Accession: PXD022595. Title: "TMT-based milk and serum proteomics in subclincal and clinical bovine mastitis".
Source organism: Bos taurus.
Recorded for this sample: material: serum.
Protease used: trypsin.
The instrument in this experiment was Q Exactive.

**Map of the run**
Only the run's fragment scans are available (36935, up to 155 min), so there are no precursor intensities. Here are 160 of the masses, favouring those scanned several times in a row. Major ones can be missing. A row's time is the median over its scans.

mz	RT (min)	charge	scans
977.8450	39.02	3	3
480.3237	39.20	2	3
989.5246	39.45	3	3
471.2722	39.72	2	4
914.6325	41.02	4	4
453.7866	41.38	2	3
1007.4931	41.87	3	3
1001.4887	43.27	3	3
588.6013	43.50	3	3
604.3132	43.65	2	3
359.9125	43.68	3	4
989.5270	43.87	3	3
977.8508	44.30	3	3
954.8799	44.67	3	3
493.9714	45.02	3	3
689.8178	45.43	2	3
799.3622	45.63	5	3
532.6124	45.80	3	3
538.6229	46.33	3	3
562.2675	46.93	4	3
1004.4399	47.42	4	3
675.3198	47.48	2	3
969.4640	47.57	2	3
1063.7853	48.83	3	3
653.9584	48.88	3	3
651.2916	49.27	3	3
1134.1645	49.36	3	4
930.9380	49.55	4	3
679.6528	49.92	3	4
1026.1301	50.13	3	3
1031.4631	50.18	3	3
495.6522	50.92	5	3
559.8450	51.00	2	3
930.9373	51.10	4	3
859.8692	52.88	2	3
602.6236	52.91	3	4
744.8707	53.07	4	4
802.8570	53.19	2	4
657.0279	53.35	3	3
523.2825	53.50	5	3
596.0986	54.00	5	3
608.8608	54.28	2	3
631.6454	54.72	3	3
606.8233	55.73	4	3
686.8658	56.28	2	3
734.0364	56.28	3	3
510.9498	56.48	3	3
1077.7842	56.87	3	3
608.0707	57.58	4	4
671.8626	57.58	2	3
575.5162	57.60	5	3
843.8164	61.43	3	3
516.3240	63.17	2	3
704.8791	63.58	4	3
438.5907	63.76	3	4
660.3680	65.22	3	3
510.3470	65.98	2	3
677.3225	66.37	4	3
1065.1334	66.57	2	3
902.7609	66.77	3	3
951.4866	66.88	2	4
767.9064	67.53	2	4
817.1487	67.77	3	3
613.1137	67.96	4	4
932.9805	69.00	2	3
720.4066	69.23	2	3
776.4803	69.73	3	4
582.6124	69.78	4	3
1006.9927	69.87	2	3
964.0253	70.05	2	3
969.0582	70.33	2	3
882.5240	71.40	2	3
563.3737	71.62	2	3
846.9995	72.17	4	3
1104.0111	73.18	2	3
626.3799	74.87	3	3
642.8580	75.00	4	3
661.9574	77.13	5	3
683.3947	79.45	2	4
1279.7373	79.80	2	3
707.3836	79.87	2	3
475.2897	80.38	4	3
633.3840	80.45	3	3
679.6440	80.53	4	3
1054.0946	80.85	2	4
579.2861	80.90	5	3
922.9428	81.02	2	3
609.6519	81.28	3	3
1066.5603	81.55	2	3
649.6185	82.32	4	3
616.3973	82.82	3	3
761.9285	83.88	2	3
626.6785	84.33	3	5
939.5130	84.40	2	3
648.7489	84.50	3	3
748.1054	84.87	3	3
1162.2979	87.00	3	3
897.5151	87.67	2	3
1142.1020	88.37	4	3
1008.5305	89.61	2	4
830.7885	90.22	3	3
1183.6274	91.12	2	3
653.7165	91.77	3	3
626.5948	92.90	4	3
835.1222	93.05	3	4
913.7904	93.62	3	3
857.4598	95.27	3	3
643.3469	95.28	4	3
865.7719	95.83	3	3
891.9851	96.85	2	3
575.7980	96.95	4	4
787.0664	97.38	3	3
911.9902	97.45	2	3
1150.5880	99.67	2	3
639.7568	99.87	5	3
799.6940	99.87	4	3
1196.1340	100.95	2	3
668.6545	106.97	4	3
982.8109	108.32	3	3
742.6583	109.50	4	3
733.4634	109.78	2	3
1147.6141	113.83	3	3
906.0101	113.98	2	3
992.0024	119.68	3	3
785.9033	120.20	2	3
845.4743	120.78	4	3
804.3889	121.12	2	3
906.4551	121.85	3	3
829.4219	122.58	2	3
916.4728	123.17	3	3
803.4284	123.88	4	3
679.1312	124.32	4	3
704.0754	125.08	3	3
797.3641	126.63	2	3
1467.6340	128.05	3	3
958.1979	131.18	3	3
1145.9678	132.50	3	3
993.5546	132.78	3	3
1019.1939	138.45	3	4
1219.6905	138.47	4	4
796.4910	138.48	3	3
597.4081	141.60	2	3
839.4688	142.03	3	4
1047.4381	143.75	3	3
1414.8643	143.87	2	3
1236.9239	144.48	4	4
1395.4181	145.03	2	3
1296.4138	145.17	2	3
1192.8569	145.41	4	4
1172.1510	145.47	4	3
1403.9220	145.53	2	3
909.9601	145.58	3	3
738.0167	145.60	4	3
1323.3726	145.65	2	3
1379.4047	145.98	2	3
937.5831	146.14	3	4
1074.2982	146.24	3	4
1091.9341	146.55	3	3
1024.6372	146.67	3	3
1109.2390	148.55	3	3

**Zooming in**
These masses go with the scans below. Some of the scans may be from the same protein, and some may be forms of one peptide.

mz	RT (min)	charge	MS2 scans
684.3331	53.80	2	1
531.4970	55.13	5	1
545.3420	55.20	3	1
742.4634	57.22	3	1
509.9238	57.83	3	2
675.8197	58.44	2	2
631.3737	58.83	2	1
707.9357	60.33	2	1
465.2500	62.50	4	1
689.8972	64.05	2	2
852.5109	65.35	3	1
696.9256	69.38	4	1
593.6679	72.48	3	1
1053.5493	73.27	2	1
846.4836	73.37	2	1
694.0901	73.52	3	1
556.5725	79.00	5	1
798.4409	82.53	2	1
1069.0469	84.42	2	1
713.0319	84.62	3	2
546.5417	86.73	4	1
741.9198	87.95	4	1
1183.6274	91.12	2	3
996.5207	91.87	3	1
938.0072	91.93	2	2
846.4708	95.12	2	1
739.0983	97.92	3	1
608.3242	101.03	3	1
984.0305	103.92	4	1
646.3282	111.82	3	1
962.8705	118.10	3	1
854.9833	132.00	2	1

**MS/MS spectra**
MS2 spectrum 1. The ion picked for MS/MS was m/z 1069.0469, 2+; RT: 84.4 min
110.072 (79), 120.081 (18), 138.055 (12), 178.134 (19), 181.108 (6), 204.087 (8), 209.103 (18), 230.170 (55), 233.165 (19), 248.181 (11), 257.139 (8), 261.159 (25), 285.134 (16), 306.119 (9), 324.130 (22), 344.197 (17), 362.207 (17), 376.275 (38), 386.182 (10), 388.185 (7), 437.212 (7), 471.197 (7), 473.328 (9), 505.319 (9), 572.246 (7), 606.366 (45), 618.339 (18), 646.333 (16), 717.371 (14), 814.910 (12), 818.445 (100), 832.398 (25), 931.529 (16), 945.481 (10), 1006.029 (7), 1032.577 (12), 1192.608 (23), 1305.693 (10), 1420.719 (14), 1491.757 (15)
Marked peaks: 376.275 (y1), 505.319 (y2), 606.366 (y3), 818.445 (y5), 931.529 (y6), 1032.577 (y7), 1192.608 (y8), 1305.693 (y9), 1420.719 (y10), 1491.757 (y11), 814.910 (y12^2+), 261.159 (b2), 362.207 (b3), 646.333 (b5), 717.371 (b6), 832.398 (b7), 945.481 (b8), 344.197 (b3-18), 233.165 (a2), 618.339 (a5), 181.108 (internal-HA-28), 209.103 (internal-HA), 257.139 (internal-FH-28), 285.134 (internal-FH), 324.130 (internal-HAD), 386.182 (internal-TFH), 437.212 (internal-HADI), 471.197 (internal-FHAD), 110.072 (imm H), 120.081 (imm F), 230.170 (whole tag)
Candidate peptides:
  LFTFHADIC[Carbamidomethyl]TLPDTEK[TMT6plex] 99%
From: Albumin (ALB, P02769)

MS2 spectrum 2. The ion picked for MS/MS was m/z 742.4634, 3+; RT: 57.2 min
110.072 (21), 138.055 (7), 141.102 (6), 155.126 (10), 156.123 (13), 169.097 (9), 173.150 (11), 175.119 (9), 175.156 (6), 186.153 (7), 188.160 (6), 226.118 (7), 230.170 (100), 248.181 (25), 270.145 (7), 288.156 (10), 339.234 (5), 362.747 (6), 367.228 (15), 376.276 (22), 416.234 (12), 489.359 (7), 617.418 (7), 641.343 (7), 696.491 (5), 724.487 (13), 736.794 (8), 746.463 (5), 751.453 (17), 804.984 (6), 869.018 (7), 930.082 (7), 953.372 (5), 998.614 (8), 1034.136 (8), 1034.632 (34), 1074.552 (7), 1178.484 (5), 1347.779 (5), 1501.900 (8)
Marked peaks: 376.276 (y1), 489.359 (y2), 617.418 (y3), 746.463 (y4), 1501.900 (y9), 751.453 (y9^2+), 930.082 (y10^2+), 367.228 (b1), 724.487 (b2), 362.747 (b2^2+), 804.984 (b8^2+), 869.018 (b9^2+), 339.234 (a1), 696.491 (a2), 736.794 (p-17^3+), 110.072 (imm H), 230.170 (whole tag)
Candidate peptides:
  [TMT6plex]-HK[TMT6plex]PK[TMT6plex]ATEEQLK[TMT6plex] 99%
From: Albumin (ALB, P02769)

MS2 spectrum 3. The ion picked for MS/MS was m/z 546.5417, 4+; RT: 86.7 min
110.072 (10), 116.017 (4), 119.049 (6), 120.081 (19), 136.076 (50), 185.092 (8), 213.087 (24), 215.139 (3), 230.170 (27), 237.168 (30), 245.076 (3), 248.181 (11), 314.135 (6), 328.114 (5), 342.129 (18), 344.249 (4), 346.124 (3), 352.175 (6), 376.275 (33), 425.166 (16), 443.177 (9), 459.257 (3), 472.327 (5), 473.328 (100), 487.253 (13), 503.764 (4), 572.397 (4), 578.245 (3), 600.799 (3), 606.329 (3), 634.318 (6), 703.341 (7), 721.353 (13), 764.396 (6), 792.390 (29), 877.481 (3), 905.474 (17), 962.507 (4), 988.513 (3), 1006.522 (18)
Marked peaks: 376.275 (y1), 473.328 (y2), 237.168 (y2^2+), 572.397 (y3), 487.253 (b2), 634.318 (b3), 721.353 (b4), 792.390 (b5), 905.474 (b6), 1006.522 (b7), 703.341 (b4-18), 988.513 (b7-18), 459.257 (a2), 606.329 (a3), 764.396 (a5), 877.481 (a6), 185.092 (internal-PD-28), 213.087 (internal-PD), 215.139 (internal-LT), 245.076 (internal-DE), 314.135 (internal-TPD), 328.114 (internal-DET-18), 342.129 (internal-PDE), 346.124 (internal-DET), 443.177 (internal-TPDE), 120.081 (imm F), 136.076 (imm Y), 230.170 (whole tag)
Candidate peptides:
  [TMT6plex]-PC[Carbamidomethyl]FSALTPDETYVPK[TMT6plex] 99%
From: Albumin (ALB, P02769)

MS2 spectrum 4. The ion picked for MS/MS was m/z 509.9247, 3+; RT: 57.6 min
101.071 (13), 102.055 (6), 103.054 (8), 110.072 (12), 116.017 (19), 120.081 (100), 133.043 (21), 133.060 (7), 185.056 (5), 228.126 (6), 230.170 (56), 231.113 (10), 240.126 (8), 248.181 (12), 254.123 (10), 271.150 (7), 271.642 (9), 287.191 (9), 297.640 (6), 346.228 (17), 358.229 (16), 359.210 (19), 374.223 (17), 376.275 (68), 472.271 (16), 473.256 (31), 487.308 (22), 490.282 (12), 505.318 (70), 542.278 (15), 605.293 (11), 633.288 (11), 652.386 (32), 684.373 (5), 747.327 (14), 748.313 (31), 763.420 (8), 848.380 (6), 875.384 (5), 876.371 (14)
Marked peaks: 376.275 (y1), 505.318 (y2), 652.386 (y3), 358.229 (b1), 473.256 (b2), 633.288 (b3), 748.313 (b4), 876.371 (b5), 487.308 (y2-18), 763.420 (y4-17), 605.293 (a3), 848.380 (a5), 101.071 (imm Q), 102.055 (imm E), 120.081 (imm F), 133.043 (imm C(cam)), 230.170 (whole tag)
Candidate peptides:
  [TMT6plex]-QN[Deamidated]C[Carbamidomethyl]DQFEK[TMT6plex] 80%
  [TMT6plex]-Q[Deamidated]NC[Carbamidomethyl]DQFEK[TMT6plex] 15%
From: Albumin (ALB, P02769)

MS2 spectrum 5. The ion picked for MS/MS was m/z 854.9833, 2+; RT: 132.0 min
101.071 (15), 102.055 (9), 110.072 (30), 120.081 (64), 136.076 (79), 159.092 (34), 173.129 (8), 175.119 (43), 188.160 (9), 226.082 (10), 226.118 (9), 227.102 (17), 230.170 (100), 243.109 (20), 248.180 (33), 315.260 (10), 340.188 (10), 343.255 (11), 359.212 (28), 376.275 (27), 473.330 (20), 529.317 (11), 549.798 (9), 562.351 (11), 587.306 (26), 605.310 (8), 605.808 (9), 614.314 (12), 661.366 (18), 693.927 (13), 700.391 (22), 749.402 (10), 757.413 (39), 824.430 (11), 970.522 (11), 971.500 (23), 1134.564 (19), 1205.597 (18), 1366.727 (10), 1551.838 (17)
Marked peaks: 175.119 (y1), 1366.727 (y12), 343.255 (b1), 529.317 (b3), 749.402 (b5), 315.260 (a1), 101.071 (imm Q), 102.055 (imm E), 120.081 (imm F), 136.076 (imm Y), 230.170 (whole tag)
Candidate peptides:
  [TMT6plex]-LGEYGFQNALIVR 90%
From: Albumin (ALB, P02769)

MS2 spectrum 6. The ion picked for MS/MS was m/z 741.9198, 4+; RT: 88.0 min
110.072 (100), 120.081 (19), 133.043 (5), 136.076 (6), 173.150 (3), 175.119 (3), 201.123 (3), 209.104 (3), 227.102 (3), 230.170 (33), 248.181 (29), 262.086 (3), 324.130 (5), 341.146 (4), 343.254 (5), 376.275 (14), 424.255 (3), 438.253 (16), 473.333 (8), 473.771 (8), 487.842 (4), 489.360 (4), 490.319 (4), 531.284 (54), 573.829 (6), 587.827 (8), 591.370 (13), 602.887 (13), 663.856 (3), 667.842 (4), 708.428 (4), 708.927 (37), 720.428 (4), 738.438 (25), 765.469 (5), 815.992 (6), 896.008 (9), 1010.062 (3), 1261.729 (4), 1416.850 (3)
Marked peaks: 376.275 (y1), 489.360 (y2), 487.842 (y4^2+), 602.887 (y6^2+), 1416.850 (y8), 708.927 (y8^2+), 765.469 (y9^2+), 815.992 (y10^2+), 896.008 (y11^2+), 1010.062 (y13^2+), 343.254 (b1), 490.319 (b2), 591.370 (b3), 738.438 (b4), 438.253 (b5^2+), 473.771 (b6^2+), 531.284 (b7^2+), 587.827 (b8^2+), 667.842 (b9^2+), 720.428 (b4-18), 209.104 (internal-HA), 262.086 (internal-C[Carbamidomethyl]T), 324.130 (internal-HAD), 110.072 (imm H), 120.081 (imm F), 133.043 (imm C(cam)), 230.170 (whole tag)
Candidate peptides:
  [TMT6plex]-LFTFHADIC[Carbamidomethyl]TLPDTEK[TMT6plex]QIK[TMT6plex] 99%
From: Albumin (ALB, P02769)

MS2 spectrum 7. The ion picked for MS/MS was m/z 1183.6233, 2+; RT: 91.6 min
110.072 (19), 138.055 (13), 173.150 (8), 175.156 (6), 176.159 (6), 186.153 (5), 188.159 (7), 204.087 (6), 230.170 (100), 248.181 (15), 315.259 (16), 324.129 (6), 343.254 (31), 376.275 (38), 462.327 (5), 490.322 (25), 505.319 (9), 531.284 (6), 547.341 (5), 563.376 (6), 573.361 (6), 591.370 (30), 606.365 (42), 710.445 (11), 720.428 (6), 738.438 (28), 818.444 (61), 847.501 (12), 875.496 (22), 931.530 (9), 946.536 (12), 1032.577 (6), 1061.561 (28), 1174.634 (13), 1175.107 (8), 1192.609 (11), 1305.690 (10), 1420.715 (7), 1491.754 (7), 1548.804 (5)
Relative to scan 1, this peptide measures about 229.15 Da heavier. Shared peaks include that scan's y3, y5, y6, y7, y8, y9, y10 and y11. Moved by the same mass: scan 1's b2 to 490.322, b3 to 591.370, b5 to 875.496, b6 to 946.536, b7 to 1061.561.
Marked peaks: 376.275 (y1), 505.319 (y2), 606.365 (y3), 818.444 (y5), 931.530 (y6), 1032.577 (y7), 1192.609 (y8), 1305.690 (y9), 1420.715 (y10), 1491.754 (y11), 343.254 (b1), 490.322 (b2), 591.370 (b3), 738.438 (b4), 875.496 (b5), 946.536 (b6), 1061.561 (b7), 1548.804 (b11), 573.361 (b3-18), 720.428 (b4-18), 315.259 (a1), 462.327 (a2), 563.376 (a3), 710.445 (a4), 847.501 (a5), 1175.107 (p-17^2+), 324.129 (internal-HAD), 110.072 (imm H), 230.170 (whole tag)
Candidate peptides:
  [TMT6plex]-LFTFHADIC[Carbamidomethyl]TLPDTEK[TMT6plex] 99%
From: Albumin (ALB, P02769)

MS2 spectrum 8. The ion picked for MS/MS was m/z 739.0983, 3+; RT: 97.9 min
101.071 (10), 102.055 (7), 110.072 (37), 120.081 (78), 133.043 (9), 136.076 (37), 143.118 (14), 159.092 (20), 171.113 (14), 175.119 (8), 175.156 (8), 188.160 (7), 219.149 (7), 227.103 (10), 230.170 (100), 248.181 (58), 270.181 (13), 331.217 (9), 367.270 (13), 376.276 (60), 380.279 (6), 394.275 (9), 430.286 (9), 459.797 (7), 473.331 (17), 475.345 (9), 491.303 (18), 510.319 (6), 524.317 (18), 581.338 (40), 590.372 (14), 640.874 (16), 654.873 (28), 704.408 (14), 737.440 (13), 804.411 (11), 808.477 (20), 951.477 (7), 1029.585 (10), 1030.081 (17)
Marked peaks: 376.276 (y1), 491.303 (y2), 590.372 (y3), 737.440 (y4), 808.477 (y5), 394.275 (b3^2+), 459.797 (b4^2+), 524.317 (b5^2+), 581.338 (b6^2+), 654.873 (b7^2+), 704.408 (b8^2+), 102.055 (imm E), 120.081 (imm F), 230.170 (whole tag)
Candidate peptides:
  [TMT6plex]-K[TMT6plex]TVMENFVAFVDK[TMT6plex] 99%
From: Albumin (ALB, P02769)

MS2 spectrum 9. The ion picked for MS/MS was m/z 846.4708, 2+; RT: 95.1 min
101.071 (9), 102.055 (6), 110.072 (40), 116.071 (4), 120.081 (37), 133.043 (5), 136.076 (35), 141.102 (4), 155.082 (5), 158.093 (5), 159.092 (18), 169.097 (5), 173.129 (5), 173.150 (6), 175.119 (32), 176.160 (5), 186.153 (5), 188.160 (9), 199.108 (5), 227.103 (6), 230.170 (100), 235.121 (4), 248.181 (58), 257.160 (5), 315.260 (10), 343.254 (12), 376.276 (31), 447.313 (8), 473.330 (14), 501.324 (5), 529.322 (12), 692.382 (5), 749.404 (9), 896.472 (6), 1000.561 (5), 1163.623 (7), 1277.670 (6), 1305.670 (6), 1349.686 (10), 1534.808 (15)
Relative to scan 5, the neutral mass is about 17.02 Da lighter. Recurring here: scan 5's b1, b3, b5 and y1. Shifted by that mass: scan 5's y12 to 1349.686.
Marked peaks: 175.119 (y1), 1000.561 (y9), 1163.623 (y10), 1349.686 (y12), 343.254 (b1), 529.322 (b3), 692.382 (b4), 749.404 (b5), 896.472 (b6), 1305.670 (b10), 158.093 (y1-17), 257.160 (y2-17), 315.260 (a1), 501.324 (a3), 1277.670 (a10), 101.071 (imm Q), 102.055 (imm E), 120.081 (imm F), 136.076 (imm Y), 230.170 (whole tag)
Candidate peptides:
  [TMT6plex]-LGEYGFQN[Ammonia-loss]ALIVR 50%
  [TMT6plex]-LGEYGFQ[Ammonia-loss]NALIVR 20%
From: Albumin (ALB, P02769), if the peptide is right

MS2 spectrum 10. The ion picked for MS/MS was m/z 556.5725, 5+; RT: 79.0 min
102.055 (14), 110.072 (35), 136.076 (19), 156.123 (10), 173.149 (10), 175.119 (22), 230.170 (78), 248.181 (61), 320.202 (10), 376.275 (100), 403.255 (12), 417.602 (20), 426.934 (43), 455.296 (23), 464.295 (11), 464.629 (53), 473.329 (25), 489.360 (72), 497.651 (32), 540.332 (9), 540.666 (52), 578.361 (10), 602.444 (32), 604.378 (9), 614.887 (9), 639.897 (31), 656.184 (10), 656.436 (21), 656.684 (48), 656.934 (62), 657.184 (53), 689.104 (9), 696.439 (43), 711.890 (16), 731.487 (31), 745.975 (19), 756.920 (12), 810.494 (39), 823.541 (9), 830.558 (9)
Marked peaks: 376.275 (y1), 473.329 (y2), 731.487 (y13^3+), 614.887 (b7^2+), 102.055 (imm E), 110.072 (imm H), 230.170 (whole tag)
Candidate peptides:
  [TMT6plex]-K[TMT6plex]QTALVELLK[TMT6plex]HK[TMT6plex]PK[TMT6plex] 90%
From: Albumin (ALB, P02769)

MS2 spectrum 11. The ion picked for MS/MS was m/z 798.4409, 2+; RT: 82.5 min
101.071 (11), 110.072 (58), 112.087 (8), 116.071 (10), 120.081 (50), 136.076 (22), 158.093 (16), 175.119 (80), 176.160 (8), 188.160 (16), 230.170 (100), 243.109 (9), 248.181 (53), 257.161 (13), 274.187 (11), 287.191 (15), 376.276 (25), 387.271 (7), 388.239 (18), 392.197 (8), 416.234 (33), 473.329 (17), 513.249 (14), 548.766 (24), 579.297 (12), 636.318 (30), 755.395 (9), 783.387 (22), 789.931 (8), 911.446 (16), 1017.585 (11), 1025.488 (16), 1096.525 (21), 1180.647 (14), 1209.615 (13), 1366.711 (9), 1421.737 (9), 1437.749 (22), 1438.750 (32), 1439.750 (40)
Against scan 5, this peptide measures about 113.08 Da lighter. Recurring here: that scan's y1. Shifted by that mass: scan 5's b3 to 416.234 (b2 here), b5 to 636.318 (b4 here).
Marked peaks: 175.119 (y1), 274.187 (y2), 387.271 (y3), 1017.585 (y9), 1180.647 (y10), 287.191 (b1), 416.234 (b2), 579.297 (b3), 636.318 (b4), 783.387 (b5), 911.446 (b6), 1025.488 (b7), 1096.525 (b8), 1209.615 (b9), 158.093 (y1-17), 257.161 (y2-17), 388.239 (a2), 755.395 (a5), 789.931 (p-17^2+), 243.109 (internal-QN), 101.071 (imm Q), 112.087 (imm R-17), 120.081 (imm F), 136.076 (imm Y), 230.170 (whole tag)
Candidate peptides:
  [TMT6plex]-GEYGFQNALIVR 99%
From: Albumin (ALB, P02769)

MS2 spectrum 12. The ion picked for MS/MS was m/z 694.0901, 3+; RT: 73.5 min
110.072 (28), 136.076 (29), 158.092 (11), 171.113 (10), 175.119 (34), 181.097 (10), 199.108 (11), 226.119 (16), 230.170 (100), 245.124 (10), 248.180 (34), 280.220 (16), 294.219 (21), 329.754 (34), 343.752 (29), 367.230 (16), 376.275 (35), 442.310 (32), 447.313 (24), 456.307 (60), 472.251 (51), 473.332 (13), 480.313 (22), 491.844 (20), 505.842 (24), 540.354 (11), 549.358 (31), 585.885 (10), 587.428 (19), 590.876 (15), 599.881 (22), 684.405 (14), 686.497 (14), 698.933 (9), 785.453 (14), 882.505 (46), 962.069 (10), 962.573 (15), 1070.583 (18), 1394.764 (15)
Marked peaks: 175.119 (y1), 472.251 (y4), 684.405 (y6), 785.453 (y7), 882.505 (y8), 1070.583 (y10), 1394.764 (y13), 587.428 (b1), 294.219 (b1^2+), 686.497 (b2), 343.752 (b2^2+), 456.307 (b4^2+), 505.842 (b5^2+), 549.358 (b6^2+), 599.881 (b7^2+), 698.933 (b9^2+), 158.092 (y1-17), 245.124 (y2-17), 540.354 (b6-18^2+), 590.876 (b7-18^2+), 171.113 (internal-TP-28), 181.097 (internal-TP-18), 199.108 (internal-TP), 226.119 (internal-PQ), 230.170 (whole tag)
Candidate peptides:
  [TMT6plex]-K[TMT6plex]VPQVSTPTLVE[Dehydrated]VSR 85%
From: Albumin (ALB, P02769)

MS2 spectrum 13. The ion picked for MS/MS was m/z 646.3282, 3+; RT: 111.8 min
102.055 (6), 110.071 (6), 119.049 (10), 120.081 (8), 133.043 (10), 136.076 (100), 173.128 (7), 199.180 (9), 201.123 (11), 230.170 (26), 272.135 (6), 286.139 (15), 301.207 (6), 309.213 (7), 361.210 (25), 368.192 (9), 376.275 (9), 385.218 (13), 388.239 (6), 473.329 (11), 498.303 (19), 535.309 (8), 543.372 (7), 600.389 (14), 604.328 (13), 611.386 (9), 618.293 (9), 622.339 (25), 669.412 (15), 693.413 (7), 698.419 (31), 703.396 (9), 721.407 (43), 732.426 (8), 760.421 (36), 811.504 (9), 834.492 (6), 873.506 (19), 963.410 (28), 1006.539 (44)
Marked peaks: 272.135 (y2), 385.218 (y3), 498.303 (y4), 611.386 (y5), 698.419 (y6), 811.504 (y7), 361.210 (b1), 618.293 (b3), 963.410 (b6), 368.192 (y3-17), 102.055 (imm E), 133.043 (imm C(cam)), 136.076 (imm Y), 230.170 (whole tag)
Candidate peptides:
  [TMT6plex]-MPC[Carbamidomethyl]TEDYLSLILN[Ammonia-loss]R 70%
From: Albumin (ALB, P02769), if the peptide is right

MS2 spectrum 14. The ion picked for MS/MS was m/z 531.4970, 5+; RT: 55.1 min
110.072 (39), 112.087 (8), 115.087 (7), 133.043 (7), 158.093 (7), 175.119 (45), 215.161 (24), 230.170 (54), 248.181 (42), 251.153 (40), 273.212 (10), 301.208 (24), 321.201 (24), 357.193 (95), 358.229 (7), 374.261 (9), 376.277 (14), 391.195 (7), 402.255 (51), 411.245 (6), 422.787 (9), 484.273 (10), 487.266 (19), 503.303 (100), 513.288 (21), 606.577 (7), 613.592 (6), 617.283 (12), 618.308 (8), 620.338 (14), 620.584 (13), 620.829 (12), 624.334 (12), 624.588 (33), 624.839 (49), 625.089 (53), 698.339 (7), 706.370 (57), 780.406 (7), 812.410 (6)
Marked peaks: 175.119 (y1), 391.195 (y3), 617.283 (y5), 618.308 (y8^2+), 698.339 (y9^2+), 422.787 (b4^2+), 158.093 (y1-17), 112.087 (imm R-17), 133.043 (imm C(cam)), 230.170 (whole tag)
Candidate peptides:
  [TMT6plex]-SLGK[TMT6plex]VGTRC[Carbamidomethyl]C[Carbamidomethyl]TK[TMT6plex]PESER via the M+1 peak 90%
From: Albumin (ALB, P02769)

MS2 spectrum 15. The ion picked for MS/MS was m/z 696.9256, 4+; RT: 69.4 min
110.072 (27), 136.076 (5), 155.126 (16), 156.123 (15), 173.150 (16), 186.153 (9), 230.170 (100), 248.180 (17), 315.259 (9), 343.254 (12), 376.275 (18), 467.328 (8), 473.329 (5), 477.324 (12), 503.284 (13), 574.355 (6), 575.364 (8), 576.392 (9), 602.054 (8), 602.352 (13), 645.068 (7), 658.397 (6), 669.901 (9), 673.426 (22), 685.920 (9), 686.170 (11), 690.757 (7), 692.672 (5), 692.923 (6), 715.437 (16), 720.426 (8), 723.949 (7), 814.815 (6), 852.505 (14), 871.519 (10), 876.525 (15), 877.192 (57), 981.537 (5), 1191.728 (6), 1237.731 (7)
Marked peaks: 376.275 (y1), 477.324 (y2), 576.392 (y3), 467.328 (y4^2+), 575.364 (y6^2+), 673.426 (y8^2+), 723.949 (y9^2+), 602.054 (y10^3+), 645.068 (y11^3+), 690.757 (y12^3+), 814.815 (y15^3+), 343.254 (b1), 503.284 (b2), 602.352 (b3), 715.437 (b4), 981.537 (b6), 669.901 (b7^2+), 720.426 (b8^2+), 315.259 (a1), 574.355 (a3), 692.672 (p-17^4+), 110.072 (imm H), 230.170 (whole tag), 692.923 (p-17^4+ iso1)
Candidate peptides:
  [TMT6plex]-LC[Carbamidomethyl]VLHEK[TMT6plex]TPVSEK[TMT6plex]VTK[TMT6plex] 99%
From: Albumin (ALB, P02769)

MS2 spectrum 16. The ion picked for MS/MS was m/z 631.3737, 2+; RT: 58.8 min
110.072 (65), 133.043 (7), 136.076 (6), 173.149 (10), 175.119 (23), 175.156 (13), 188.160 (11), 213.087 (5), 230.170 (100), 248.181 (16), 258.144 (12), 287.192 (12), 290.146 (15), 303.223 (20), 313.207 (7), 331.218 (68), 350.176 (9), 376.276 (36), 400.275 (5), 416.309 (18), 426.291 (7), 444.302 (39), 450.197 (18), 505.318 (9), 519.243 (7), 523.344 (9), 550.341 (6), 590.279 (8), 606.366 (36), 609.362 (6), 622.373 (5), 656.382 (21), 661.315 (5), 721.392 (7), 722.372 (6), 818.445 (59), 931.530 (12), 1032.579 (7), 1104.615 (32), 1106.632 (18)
Compared with scan 1, the neutral mass is about 875.35 Da lighter. The peaks in common include that scan's y1, y2, y3, y5 and y6.
Marked peaks: 376.276 (y1), 505.318 (y2), 606.366 (y3), 721.392 (y4), 818.445 (y5), 931.530 (y6), 331.218 (b1), 444.302 (b2), 656.382 (b4), 426.291 (b2-18), 523.344 (b3-18), 303.223 (a1), 416.309 (a2), 622.373 (p-18^2+), 213.087 (internal-PD), 230.170 (whole tag)
Candidate peptides:
  [TMT6plex]-TLPDTEK[TMT6plex] 99%
From: Albumin (ALB, P02769)

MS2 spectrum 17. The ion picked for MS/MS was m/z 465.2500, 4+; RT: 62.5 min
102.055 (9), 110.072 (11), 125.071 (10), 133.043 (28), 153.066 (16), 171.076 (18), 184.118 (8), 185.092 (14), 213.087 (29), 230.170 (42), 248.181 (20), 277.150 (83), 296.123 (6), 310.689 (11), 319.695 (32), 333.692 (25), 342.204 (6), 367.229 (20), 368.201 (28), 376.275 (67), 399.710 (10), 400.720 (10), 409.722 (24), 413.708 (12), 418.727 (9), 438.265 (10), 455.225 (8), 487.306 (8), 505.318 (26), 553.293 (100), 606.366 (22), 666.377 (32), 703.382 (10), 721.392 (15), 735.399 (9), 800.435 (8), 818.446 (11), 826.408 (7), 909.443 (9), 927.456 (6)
Relative to scan 1, the neutral mass is about 279.11 Da lighter. The peaks in common include scan 1's y1, y2, y3 and y5. Moved by the same mass: scan 1's b5 to 367.229 (b1 here), b6 to 438.265 (b2 here), b7 to 553.293 (b3 here), b8 to 666.377 (b4 here).
Marked peaks: 376.275 (y1), 505.318 (y2), 606.366 (y3), 721.392 (y4), 818.446 (y5), 409.722 (y5^2+), 367.229 (b1), 184.118 (b1^2+), 438.265 (b2), 553.293 (b3), 277.150 (b3^2+), 666.377 (b4), 333.692 (b4^2+), 826.408 (b5), 413.708 (b5^2+), 927.456 (b6), 487.306 (y2-18), 703.382 (y4-18), 800.435 (y5-18), 400.720 (y5-18^2+), 909.443 (b6-18), 455.225 (b6-18^2+), 185.092 (internal-PD-28), 213.087 (internal-PD), 102.055 (imm E), 110.072 (imm H), 133.043 (imm C(cam)), 230.170 (whole tag)
Candidate peptides:
  [TMT6plex]-HADIC[Carbamidomethyl]TLPDTEK[TMT6plex] 99%
From: Albumin (ALB, P02769)

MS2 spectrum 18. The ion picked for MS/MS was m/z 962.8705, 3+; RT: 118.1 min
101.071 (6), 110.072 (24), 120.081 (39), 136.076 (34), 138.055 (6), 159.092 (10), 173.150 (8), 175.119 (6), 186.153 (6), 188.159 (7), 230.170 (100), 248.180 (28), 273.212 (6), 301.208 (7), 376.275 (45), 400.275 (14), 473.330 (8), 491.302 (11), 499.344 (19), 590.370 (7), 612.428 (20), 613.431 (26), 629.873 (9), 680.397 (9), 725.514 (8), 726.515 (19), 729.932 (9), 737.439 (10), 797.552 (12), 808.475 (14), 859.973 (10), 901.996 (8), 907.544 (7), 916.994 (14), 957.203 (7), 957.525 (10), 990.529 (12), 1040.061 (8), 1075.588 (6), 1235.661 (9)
Compared with scan 8, this peptide measures about 671.32 Da heavier. The peaks in common include scan 8's y1, y2, y3, y4 and y5. Moved by the same mass, divided by the ion's charge: scan 8's b3^2+ to 729.932 (b9^2+ here), b5^2+ to 859.973 (b11^2+ here), b6^2+ to 916.994 (b12^2+ here), b7^2+ to 990.529 (b13^2+ here), b8^2+ to 1040.061 (b14^2+ here).
Marked peaks: 376.275 (y1), 491.302 (y2), 590.370 (y3), 737.439 (y4), 808.475 (y5), 907.544 (y6), 301.208 (b1), 629.873 (b7^2+), 680.397 (b8^2+), 729.932 (b9^2+), 859.973 (b11^2+), 916.994 (b12^2+), 990.529 (b13^2+), 1040.061 (b14^2+), 1075.588 (b15^2+), 273.212 (a1), 101.071 (imm Q), 120.081 (imm F), 230.170 (whole tag)
Candidate peptides:
  [TMT6plex]-ATEEQLK[TMT6plex]TVMENFVAFVDK[TMT6plex] 99%
From: Albumin (ALB, P02769)

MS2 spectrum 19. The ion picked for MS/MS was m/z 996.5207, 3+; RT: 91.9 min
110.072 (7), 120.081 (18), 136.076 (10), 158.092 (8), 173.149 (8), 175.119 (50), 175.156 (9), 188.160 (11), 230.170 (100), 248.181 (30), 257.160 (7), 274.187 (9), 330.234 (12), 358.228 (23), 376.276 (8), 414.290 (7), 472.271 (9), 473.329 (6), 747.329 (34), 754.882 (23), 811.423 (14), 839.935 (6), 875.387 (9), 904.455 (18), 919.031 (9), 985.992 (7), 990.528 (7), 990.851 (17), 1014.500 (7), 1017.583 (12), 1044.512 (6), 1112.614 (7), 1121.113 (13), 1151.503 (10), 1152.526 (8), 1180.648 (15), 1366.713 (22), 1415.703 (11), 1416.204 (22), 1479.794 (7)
Compared with scan 11, this peptide measures about 1391.67 Da heavier. Shared peaks include that scan's y1, y2, y9 and y10.
Marked peaks: 175.119 (y1), 274.187 (y2), 1017.583 (y9), 1180.648 (y10), 1366.713 (y12), 1479.794 (y13), 919.031 (y14^2+), 1121.113 (y17^2+), 358.228 (b1), 472.271 (b2), 747.329 (b4), 875.387 (b5), 1151.503 (b7), 754.882 (b8^2+), 811.423 (b9^2+), 839.935 (b10^2+), 904.455 (b11^2+), 985.992 (b12^2+), 1014.500 (b13^2+), 158.092 (y1-17), 257.160 (y2-17), 330.234 (a1), 990.851 (p-17^3+), 120.081 (imm F), 136.076 (imm Y), 230.170 (whole tag)
Candidate peptides:
  [TMT6plex]-QNC[Carbamidomethyl]DQFEK[TMT6plex]LGEYGFQNALIVR 99%
From: Albumin (ALB, P02769)

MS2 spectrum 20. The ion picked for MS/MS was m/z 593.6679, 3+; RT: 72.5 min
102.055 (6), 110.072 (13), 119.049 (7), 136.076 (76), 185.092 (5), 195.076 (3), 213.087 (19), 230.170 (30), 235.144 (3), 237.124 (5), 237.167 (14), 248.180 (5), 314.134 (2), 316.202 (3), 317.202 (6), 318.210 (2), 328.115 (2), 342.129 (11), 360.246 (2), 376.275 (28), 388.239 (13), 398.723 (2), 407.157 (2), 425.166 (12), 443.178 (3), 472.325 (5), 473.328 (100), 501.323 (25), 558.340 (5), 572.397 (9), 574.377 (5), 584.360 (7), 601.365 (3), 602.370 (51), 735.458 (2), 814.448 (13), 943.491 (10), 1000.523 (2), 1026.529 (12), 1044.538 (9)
Relative to scan 3, the neutral mass is about 404.16 Da lighter. Shared peaks include scan 3's y1, y2, y2^2+ and y3. Shifted by that mass: scan 3's b4 to 317.202 (b1 here), b5 to 388.239 (b2 here), b6 to 501.323 (b3 here), b7 to 602.370 (b4 here).
Marked peaks: 376.275 (y1), 473.328 (y2), 237.167 (y2^2+), 572.397 (y3), 735.458 (y4), 317.202 (b1), 388.239 (b2), 501.323 (b3), 602.370 (b4), 814.448 (b6), 943.491 (b7), 1044.538 (b8), 584.360 (b4-18), 1026.529 (b8-18), 360.246 (a2), 574.377 (a4), 185.092 (internal-PD-28), 213.087 (internal-PD), 314.134 (internal-TPD), 342.129 (internal-PDE), 443.178 (internal-TPDE), 102.055 (imm E), 136.076 (imm Y), 230.170 (whole tag)
Candidate peptides:
  [TMT6plex]-SALTPDETYVPK[TMT6plex] 99%
From: Albumin (ALB, P02769)

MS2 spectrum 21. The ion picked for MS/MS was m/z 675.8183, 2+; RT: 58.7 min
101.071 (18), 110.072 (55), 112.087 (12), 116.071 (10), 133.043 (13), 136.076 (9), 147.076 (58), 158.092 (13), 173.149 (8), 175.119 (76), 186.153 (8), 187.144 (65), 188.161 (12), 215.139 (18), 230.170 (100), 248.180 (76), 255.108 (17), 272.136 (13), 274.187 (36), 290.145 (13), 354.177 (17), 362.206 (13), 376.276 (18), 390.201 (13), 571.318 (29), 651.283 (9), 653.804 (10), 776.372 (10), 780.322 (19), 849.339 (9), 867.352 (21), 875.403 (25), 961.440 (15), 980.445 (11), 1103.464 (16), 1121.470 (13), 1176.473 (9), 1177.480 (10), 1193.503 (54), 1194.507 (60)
Marked peaks: 175.119 (y1), 272.136 (y2), 571.318 (y5), 961.440 (y8), 390.201 (b1), 651.283 (b3), 780.322 (b4), 867.352 (b5), 980.445 (b6), 158.092 (y1-17), 255.108 (y2-17), 354.177 (y3-17), 849.339 (b5-18), 362.206 (a1), 112.087 (imm R-17), 133.043 (imm C(cam)), 230.170 (whole tag)
Candidate peptides:
  [TMT6plex]-C[Carbamidomethyl]C[Carbamidomethyl]TESLVN[Ammonia-loss]R 75%
From: Albumin (ALB, P02769), if the peptide is right

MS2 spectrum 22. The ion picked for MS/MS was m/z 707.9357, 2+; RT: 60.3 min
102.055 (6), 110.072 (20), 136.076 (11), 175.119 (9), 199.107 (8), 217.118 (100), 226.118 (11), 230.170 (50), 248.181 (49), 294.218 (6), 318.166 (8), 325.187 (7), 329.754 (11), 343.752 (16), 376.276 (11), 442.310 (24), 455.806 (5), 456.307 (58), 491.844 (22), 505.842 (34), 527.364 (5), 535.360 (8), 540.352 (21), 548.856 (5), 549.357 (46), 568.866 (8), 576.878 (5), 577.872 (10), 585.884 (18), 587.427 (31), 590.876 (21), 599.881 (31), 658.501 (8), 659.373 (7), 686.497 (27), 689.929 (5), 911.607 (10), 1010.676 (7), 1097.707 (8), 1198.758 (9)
Against scan 12, the neutral mass is about 665.39 Da lighter. Shared peaks include scan 12's b1, b2, b4^2+, b5^2+, b6^2+ and b7^2+. Moved by the same mass: that scan's y8 to 217.118 (y2 here).
Marked peaks: 217.118 (y2), 318.166 (y3), 587.427 (b1), 686.497 (b2), 911.607 (b4), 456.307 (b4^2+), 1010.676 (b5), 505.842 (b5^2+), 1097.707 (b6), 549.357 (b6^2+), 1198.758 (b7), 599.881 (b7^2+), 102.055 (y1-18), 199.107 (y2-18), 540.352 (b6-18^2+), 590.876 (b7-18^2+), 658.501 (a2), 226.118 (internal-PQ), 325.187 (internal-VPQ), 230.170 (whole tag)
Candidate peptides:
  [TMT6plex]-K[TMT6plex]VPQVSTPT 99%
From: Albumin (ALB, P02769)

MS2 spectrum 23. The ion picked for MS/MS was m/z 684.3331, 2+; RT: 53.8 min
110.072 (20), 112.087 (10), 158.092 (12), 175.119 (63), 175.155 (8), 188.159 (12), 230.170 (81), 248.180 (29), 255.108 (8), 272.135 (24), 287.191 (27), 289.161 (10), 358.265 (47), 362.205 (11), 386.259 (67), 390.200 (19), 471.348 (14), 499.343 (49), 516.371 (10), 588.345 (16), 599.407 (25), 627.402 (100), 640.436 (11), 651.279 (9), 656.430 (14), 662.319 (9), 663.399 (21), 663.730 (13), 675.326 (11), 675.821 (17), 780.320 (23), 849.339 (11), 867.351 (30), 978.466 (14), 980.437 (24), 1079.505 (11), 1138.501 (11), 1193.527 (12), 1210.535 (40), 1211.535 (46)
Marked peaks: 175.119 (y1), 289.161 (y2), 588.345 (y5), 978.466 (y8), 390.200 (b1), 651.279 (b3), 780.320 (b4), 867.351 (b5), 980.437 (b6), 1079.505 (b7), 158.092 (y1-17), 272.135 (y2-17), 849.339 (b5-18), 362.205 (a1), 675.326 (p-18^2+), 675.821 (p-17^2+), 112.087 (imm R-17), 230.170 (whole tag)
Candidate peptides:
  [TMT6plex]-C[Carbamidomethyl]C[Carbamidomethyl]TESLVNR 99%
From: Albumin (ALB, P02769)

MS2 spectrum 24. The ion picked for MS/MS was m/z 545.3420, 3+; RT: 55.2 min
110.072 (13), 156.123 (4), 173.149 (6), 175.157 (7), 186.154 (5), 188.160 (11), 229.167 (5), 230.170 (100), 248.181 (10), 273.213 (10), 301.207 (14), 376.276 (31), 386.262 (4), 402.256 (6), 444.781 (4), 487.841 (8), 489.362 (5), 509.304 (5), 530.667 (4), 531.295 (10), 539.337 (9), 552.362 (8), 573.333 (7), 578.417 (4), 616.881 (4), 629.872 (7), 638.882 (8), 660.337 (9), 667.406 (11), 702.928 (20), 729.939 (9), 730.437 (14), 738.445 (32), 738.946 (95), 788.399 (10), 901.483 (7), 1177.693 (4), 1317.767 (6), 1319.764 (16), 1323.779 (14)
Compared with scan 2, the neutral mass is about 591.36 Da lighter. Shared peaks include that scan's y1 and y2. Shifted by that mass, divided by the ion's charge: that scan's b8^2+ to 509.304 (b5^2+ here), b9^2+ to 573.333 (b6^2+ here).
Marked peaks: 376.276 (y1), 489.362 (y2), 444.781 (b4^2+), 509.304 (b5^2+), 573.333 (b6^2+), 629.872 (b7^2+), 539.337 (p-18^3+), 230.170 (whole tag)
Candidate peptides:
  [TMT6plex]-K[TMT6plex]ATEEQLK[TMT6plex] 70%
From: Albumin (ALB, P02769), if the peptide is right

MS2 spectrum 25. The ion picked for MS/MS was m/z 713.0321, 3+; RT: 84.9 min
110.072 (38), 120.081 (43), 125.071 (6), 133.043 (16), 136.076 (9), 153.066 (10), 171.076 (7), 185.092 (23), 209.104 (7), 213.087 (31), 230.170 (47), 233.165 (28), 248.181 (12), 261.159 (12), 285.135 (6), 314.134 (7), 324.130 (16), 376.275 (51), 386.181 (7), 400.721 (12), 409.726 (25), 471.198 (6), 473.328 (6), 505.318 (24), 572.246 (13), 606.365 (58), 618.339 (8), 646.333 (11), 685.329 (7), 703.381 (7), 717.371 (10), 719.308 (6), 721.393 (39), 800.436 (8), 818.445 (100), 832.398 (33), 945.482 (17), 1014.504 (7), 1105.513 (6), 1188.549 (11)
The same neutral mass as scan 1, in a different charge state and at about the same time. The peaks in common include that scan's b5, b6, b7, b8, y1, y2, y3 and y5.
Marked peaks: 376.275 (y1), 505.318 (y2), 606.365 (y3), 721.393 (y4), 818.445 (y5), 409.726 (y5^2+), 261.159 (b2), 646.333 (b5), 717.371 (b6), 832.398 (b7), 945.482 (b8), 1105.513 (b9), 703.381 (y4-18), 800.436 (y5-18), 400.721 (y5-18^2+), 1188.549 (b10-18), 233.165 (a2), 618.339 (a5), 185.092 (internal-PD-28), 209.104 (internal-HA), 213.087 (internal-PD), 285.135 (internal-FH), 314.134 (internal-PDT), 324.130 (internal-HAD), 386.181 (internal-TFH), 471.198 (internal-FHAD), 110.072 (imm H), 120.081 (imm F), 133.043 (imm C(cam)), 230.170 (whole tag)
Candidate peptides:
  LFTFHADIC[Carbamidomethyl]TLPDTEK[TMT6plex] 99%
From: Albumin (ALB, P02769)

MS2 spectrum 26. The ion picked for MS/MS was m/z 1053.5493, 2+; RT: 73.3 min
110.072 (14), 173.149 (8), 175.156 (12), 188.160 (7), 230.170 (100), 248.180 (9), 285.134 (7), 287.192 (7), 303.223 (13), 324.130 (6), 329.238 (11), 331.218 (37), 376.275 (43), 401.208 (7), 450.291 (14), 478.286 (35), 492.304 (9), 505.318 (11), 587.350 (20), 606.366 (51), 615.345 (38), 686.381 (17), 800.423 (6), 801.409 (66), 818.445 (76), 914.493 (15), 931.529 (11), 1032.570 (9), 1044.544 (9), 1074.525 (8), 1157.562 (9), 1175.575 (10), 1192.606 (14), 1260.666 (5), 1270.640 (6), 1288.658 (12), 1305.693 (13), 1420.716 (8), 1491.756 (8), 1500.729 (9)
Compared with scan 25, the neutral mass is about 30.99 Da lighter. The peaks in common include scan 25's y1, y2, y3 and y5. Moved by the same mass: that scan's b5 to 615.345 (b3 here), b6 to 686.381 (b4 here), b7 to 801.409 (b5 here), b8 to 914.493 (b6 here), b9 to 1074.525 (b7 here).
Marked peaks: 376.275 (y1), 505.318 (y2), 606.366 (y3), 818.445 (y5), 931.529 (y6), 1032.570 (y7), 1192.606 (y8), 1305.693 (y9), 1420.716 (y10), 1491.756 (y11), 331.218 (b1), 478.286 (b2), 615.345 (b3), 686.381 (b4), 801.409 (b5), 914.493 (b6), 1074.525 (b7), 1175.575 (b8), 1288.658 (b9), 1500.729 (b11), 1157.562 (b8-18), 1270.640 (b9-18), 303.223 (a1), 450.291 (a2), 587.350 (a3), 1260.666 (a9), 1044.544 (p-18^2+), 285.134 (internal-FH), 324.130 (internal-HAD), 110.072 (imm H), 230.170 (whole tag)
Candidate peptides:
  [TMT6plex]-TFHADIC[Carbamidomethyl]TLPDTEK[TMT6plex] 99%
From: Albumin (ALB, P02769)

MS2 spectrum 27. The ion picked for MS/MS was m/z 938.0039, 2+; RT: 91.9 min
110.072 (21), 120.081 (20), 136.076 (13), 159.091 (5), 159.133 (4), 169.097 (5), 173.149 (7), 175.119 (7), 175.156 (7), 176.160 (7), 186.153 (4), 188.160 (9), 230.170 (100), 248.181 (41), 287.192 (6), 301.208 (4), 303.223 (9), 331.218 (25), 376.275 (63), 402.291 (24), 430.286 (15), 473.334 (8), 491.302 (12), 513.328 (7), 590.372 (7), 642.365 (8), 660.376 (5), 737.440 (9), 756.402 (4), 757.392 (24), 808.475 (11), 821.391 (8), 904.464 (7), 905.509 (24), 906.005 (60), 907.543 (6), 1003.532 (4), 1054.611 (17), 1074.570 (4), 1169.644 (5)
Relative to scan 8, the neutral mass is about 340.28 Da lighter. Recurring here: that scan's y1, y2, y3, y4 and y5.
Marked peaks: 376.275 (y1), 491.302 (y2), 590.372 (y3), 737.440 (y4), 808.475 (y5), 907.543 (y6), 1054.611 (y7), 1169.644 (y8), 331.218 (b1), 430.286 (b2), 821.391 (b5), 642.365 (b4-64), 757.392 (b5-64), 904.464 (b6-64), 1003.532 (b7-64), 1074.570 (b8-64), 303.223 (a1), 402.291 (a2), 906.005 (p-64^2+), 120.081 (imm F), 230.170 (whole tag)
Candidate peptides:
  [TMT6plex]-TVM[Oxidation]EN[Deamidated]FVAFVDK[TMT6plex] 99%
From: Albumin (ALB, P02769)

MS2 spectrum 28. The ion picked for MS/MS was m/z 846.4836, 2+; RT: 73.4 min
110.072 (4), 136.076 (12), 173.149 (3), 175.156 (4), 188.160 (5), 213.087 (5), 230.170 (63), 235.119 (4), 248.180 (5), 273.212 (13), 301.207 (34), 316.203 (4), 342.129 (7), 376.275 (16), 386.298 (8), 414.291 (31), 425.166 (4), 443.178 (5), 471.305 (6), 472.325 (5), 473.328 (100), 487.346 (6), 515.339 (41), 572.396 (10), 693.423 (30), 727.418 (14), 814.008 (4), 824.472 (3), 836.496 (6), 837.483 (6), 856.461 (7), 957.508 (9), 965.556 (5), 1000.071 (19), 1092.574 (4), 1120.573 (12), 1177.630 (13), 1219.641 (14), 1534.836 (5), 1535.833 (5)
Relative to scan 20, this peptide measures about 87.03 Da lighter. Shared peaks include scan 20's y1, y2 and y3. Moved by the same mass: that scan's b2 to 301.207 (b1 here), b3 to 414.291 (b2 here), b4 to 515.339 (b3 here), b6 to 727.418 (b5 here), b7 to 856.461 (b6 here).
Marked peaks: 376.275 (y1), 473.328 (y2), 572.396 (y3), 965.556 (y6), 1177.630 (y8), 301.207 (b1), 414.291 (b2), 515.339 (b3), 727.418 (b5), 856.461 (b6), 957.508 (b7), 1120.573 (b8), 1219.641 (b9), 273.212 (a1), 386.298 (a2), 487.346 (a3), 1092.574 (a8), 837.483 (p-18^2+), 213.087 (internal-PD), 342.129 (internal-PDE), 443.178 (internal-TPDE), 136.076 (imm Y), 230.170 (whole tag)
Candidate peptides:
  [TMT6plex]-ALTPDETYVPK[TMT6plex] 99%
From: Albumin (ALB, P02769)

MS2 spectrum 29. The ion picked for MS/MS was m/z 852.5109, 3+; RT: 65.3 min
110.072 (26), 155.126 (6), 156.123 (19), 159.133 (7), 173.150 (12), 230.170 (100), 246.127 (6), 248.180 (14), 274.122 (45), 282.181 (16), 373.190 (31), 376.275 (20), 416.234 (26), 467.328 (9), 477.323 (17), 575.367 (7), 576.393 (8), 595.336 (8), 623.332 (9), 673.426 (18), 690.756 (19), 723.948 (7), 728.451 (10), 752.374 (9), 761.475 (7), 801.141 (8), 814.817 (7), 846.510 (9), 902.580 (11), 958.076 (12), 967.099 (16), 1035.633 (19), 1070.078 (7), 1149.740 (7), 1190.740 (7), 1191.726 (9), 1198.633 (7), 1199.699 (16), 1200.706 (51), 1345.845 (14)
Relative to scan 15, this peptide measures about 229.16 Da lighter. Shared peaks include that scan's y1, y2, y3, y4^2+, y6^2+, y8^2+, y9^2+ and y15^3+. Moved by the same mass: that scan's b2 to 274.122, b3 to 373.190, b6 to 752.374.
Marked peaks: 376.275 (y1), 477.323 (y2), 576.393 (y3), 467.328 (y4^2+), 575.367 (y6^2+), 1345.845 (y8), 673.426 (y8^2+), 723.948 (y9^2+), 902.580 (y10^2+), 967.099 (y11^2+), 1035.633 (y12^2+), 728.451 (y13^3+), 761.475 (y14^3+), 814.817 (y15^3+), 274.122 (b2), 373.190 (b3), 623.332 (b5), 752.374 (b6), 246.127 (a2), 595.336 (a5), 846.510 (p-18^3+), 110.072 (imm H), 230.170 (whole tag)
Candidate peptides:
  LC[Carbamidomethyl]VLHEK[TMT6plex]TPVSEK[TMT6plex]VTK[TMT6plex] 99%
From: Albumin (ALB, P02769)

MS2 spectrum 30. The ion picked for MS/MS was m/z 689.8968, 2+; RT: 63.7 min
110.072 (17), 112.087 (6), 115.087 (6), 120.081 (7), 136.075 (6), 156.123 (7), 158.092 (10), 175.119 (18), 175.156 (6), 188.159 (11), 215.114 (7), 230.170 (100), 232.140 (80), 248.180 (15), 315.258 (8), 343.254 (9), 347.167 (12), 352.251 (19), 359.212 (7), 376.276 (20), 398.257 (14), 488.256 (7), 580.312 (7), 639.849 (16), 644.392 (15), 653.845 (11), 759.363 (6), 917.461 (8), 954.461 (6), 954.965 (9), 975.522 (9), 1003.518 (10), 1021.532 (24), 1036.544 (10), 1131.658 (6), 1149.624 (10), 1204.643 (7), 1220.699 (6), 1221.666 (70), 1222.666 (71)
Marked peaks: no assignments
Candidate peptides: unassigned

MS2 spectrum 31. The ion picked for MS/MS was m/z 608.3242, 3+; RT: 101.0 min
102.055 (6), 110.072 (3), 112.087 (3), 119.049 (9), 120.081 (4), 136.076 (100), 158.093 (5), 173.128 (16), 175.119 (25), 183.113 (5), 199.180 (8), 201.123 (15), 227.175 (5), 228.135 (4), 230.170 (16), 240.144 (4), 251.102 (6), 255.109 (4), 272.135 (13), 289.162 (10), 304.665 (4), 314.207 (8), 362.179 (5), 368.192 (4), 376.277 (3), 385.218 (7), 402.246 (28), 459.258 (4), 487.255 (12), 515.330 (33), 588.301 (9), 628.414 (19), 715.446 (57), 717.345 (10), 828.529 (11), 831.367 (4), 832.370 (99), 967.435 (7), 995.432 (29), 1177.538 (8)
Marked peaks: 175.119 (y1), 289.162 (y2), 402.246 (y3), 515.330 (y4), 628.414 (y5), 715.446 (y6), 828.529 (y7), 487.255 (b2), 588.301 (b3), 717.345 (b4), 832.370 (b5), 995.432 (b6), 158.093 (y1-17), 272.135 (y2-17), 385.218 (y3-17), 1177.538 (b8-18), 459.258 (a2), 967.435 (a6), 173.128 (internal-LS-28), 183.113 (internal-LS-18), 199.180 (internal-LI-28), 201.123 (internal-LS), 227.175 (internal-LI), 228.135 (internal-LN), 314.207 (internal-LSL), 102.055 (imm E), 112.087 (imm R-17), 136.076 (imm Y), 230.170 (whole tag)
Candidate peptides:
  [TMT6plex]-PC[Carbamidomethyl]TEDYLSLILNR 99%
From: Albumin (ALB, P02769)

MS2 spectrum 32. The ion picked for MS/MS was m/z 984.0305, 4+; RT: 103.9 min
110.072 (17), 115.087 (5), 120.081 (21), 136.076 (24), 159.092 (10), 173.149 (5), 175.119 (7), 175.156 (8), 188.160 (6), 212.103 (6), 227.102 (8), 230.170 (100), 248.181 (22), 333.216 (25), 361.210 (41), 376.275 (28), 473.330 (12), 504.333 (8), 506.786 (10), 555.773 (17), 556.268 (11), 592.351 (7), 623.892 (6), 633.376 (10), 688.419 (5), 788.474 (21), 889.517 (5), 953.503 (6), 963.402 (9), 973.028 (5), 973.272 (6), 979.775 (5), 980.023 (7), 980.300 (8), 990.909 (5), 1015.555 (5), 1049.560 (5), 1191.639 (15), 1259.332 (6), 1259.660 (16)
Marked peaks: 376.275 (y1), 592.351 (y3), 788.474 (y5), 889.517 (y6), 623.892 (y7^2+), 688.419 (y8^2+), 990.909 (y21^3+), 1191.639 (y26^3+), 361.210 (b1), 963.402 (b6), 1015.555 (b21^3+), 333.216 (a1), 979.775 (p-17^4+), 110.072 (imm H), 136.076 (imm Y), 230.170 (whole tag), 980.023 (p-17^4+ iso1)
Candidate peptides:
  [TMT6plex]-MPC[Carbamidomethyl]TEDYLSLILNRLC[Carbamidomethyl]VLHEK[TMT6plex]TPVSEK[TMT6plex] 90%
From: Albumin (ALB, P02769)

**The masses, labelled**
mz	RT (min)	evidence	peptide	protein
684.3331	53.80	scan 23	[TMT6plex]-C[Carbamidomethyl]C[Carbamidomethyl]TESLVNR	ALB
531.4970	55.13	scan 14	[TMT6plex]-SLGK[TMT6plex]VGTRC[Carbamidomethyl]C[Carbamidomethyl]TK[TMT6plex]PESER via the M+1 peak	ALB
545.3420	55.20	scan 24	[TMT6plex]-K[TMT6plex]ATEEQLK[TMT6plex] (uncertain)	ALB, if the peptide is right
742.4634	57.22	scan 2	[TMT6plex]-HK[TMT6plex]PK[TMT6plex]ATEEQLK[TMT6plex]	ALB
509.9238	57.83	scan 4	[TMT6plex]-QN[Deamidated]C[Carbamidomethyl]DQFEK[TMT6plex] (site uncertain)	ALB
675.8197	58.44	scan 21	[TMT6plex]-C[Carbamidomethyl]C[Carbamidomethyl]TESLVN[Ammonia-loss]R (uncertain)	ALB, if the peptide is right
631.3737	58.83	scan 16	[TMT6plex]-TLPDTEK[TMT6plex]	ALB
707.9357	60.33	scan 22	[TMT6plex]-K[TMT6plex]VPQVSTPT	ALB
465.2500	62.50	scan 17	[TMT6plex]-HADIC[Carbamidomethyl]TLPDTEK[TMT6plex]	ALB
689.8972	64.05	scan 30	unassigned	-
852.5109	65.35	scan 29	LC[Carbamidomethyl]VLHEK[TMT6plex]TPVSEK[TMT6plex]VTK[TMT6plex]	ALB
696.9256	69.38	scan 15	[TMT6plex]-LC[Carbamidomethyl]VLHEK[TMT6plex]TPVSEK[TMT6plex]VTK[TMT6plex]	ALB
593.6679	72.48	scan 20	[TMT6plex]-SALTPDETYVPK[TMT6plex]	ALB
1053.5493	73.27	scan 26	[TMT6plex]-TFHADIC[Carbamidomethyl]TLPDTEK[TMT6plex]	ALB
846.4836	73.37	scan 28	[TMT6plex]-ALTPDETYVPK[TMT6plex]	ALB
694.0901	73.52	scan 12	[TMT6plex]-K[TMT6plex]VPQVSTPTLVE[Dehydrated]VSR	ALB
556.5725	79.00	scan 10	[TMT6plex]-K[TMT6plex]QTALVELLK[TMT6plex]HK[TMT6plex]PK[TMT6plex]	ALB
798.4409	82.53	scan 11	[TMT6plex]-GEYGFQNALIVR	ALB
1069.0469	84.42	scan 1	LFTFHADIC[Carbamidomethyl]TLPDTEK[TMT6plex]	ALB
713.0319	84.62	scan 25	LFTFHADIC[Carbamidomethyl]TLPDTEK[TMT6plex]	ALB
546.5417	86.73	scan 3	[TMT6plex]-PC[Carbamidomethyl]FSALTPDETYVPK[TMT6plex]	ALB
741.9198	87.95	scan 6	[TMT6plex]-LFTFHADIC[Carbamidomethyl]TLPDTEK[TMT6plex]QIK[TMT6plex]	ALB
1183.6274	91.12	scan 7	[TMT6plex]-LFTFHADIC[Carbamidomethyl]TLPDTEK[TMT6plex]	ALB
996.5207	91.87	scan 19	[TMT6plex]-QNC[Carbamidomethyl]DQFEK[TMT6plex]LGEYGFQNALIVR	ALB
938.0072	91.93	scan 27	[TMT6plex]-TVM[Oxidation]EN[Deamidated]FVAFVDK[TMT6plex]	ALB
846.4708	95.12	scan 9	[TMT6plex]-LGEYGFQN[Ammonia-loss]ALIVR (uncertain)	ALB, if the peptide is right
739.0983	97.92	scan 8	[TMT6plex]-K[TMT6plex]TVMENFVAFVDK[TMT6plex]	ALB
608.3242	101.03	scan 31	[TMT6plex]-PC[Carbamidomethyl]TEDYLSLILNR	ALB
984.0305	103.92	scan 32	[TMT6plex]-MPC[Carbamidomethyl]TEDYLSLILNRLC[Carbamidomethyl]VLHEK[TMT6plex]TPVSEK[TMT6plex]	ALB
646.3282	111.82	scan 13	[TMT6plex]-MPC[Carbamidomethyl]TEDYLSLILN[Ammonia-loss]R (uncertain)	ALB, if the peptide is right
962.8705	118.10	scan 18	[TMT6plex]-ATEEQLK[TMT6plex]TVMENFVAFVDK[TMT6plex]	ALB
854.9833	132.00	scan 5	[TMT6plex]-LGEYGFQNALIVR	ALB

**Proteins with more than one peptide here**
- Scans 1, 2, 3, 4, 5, 6, 7, 8, 10, 11, 12, 14, 15, 16, 17, 18, 19, 20, 22, 23, 25, 26, 27, 28, 29, 31 and 32: 24 peptides of Albumin (ALB, P02769). These scans cover residues 413-433, 437-507, 509-523 and 529-580 of its 607 residues. Scans 9, 13, 21 and 24 may belong here too.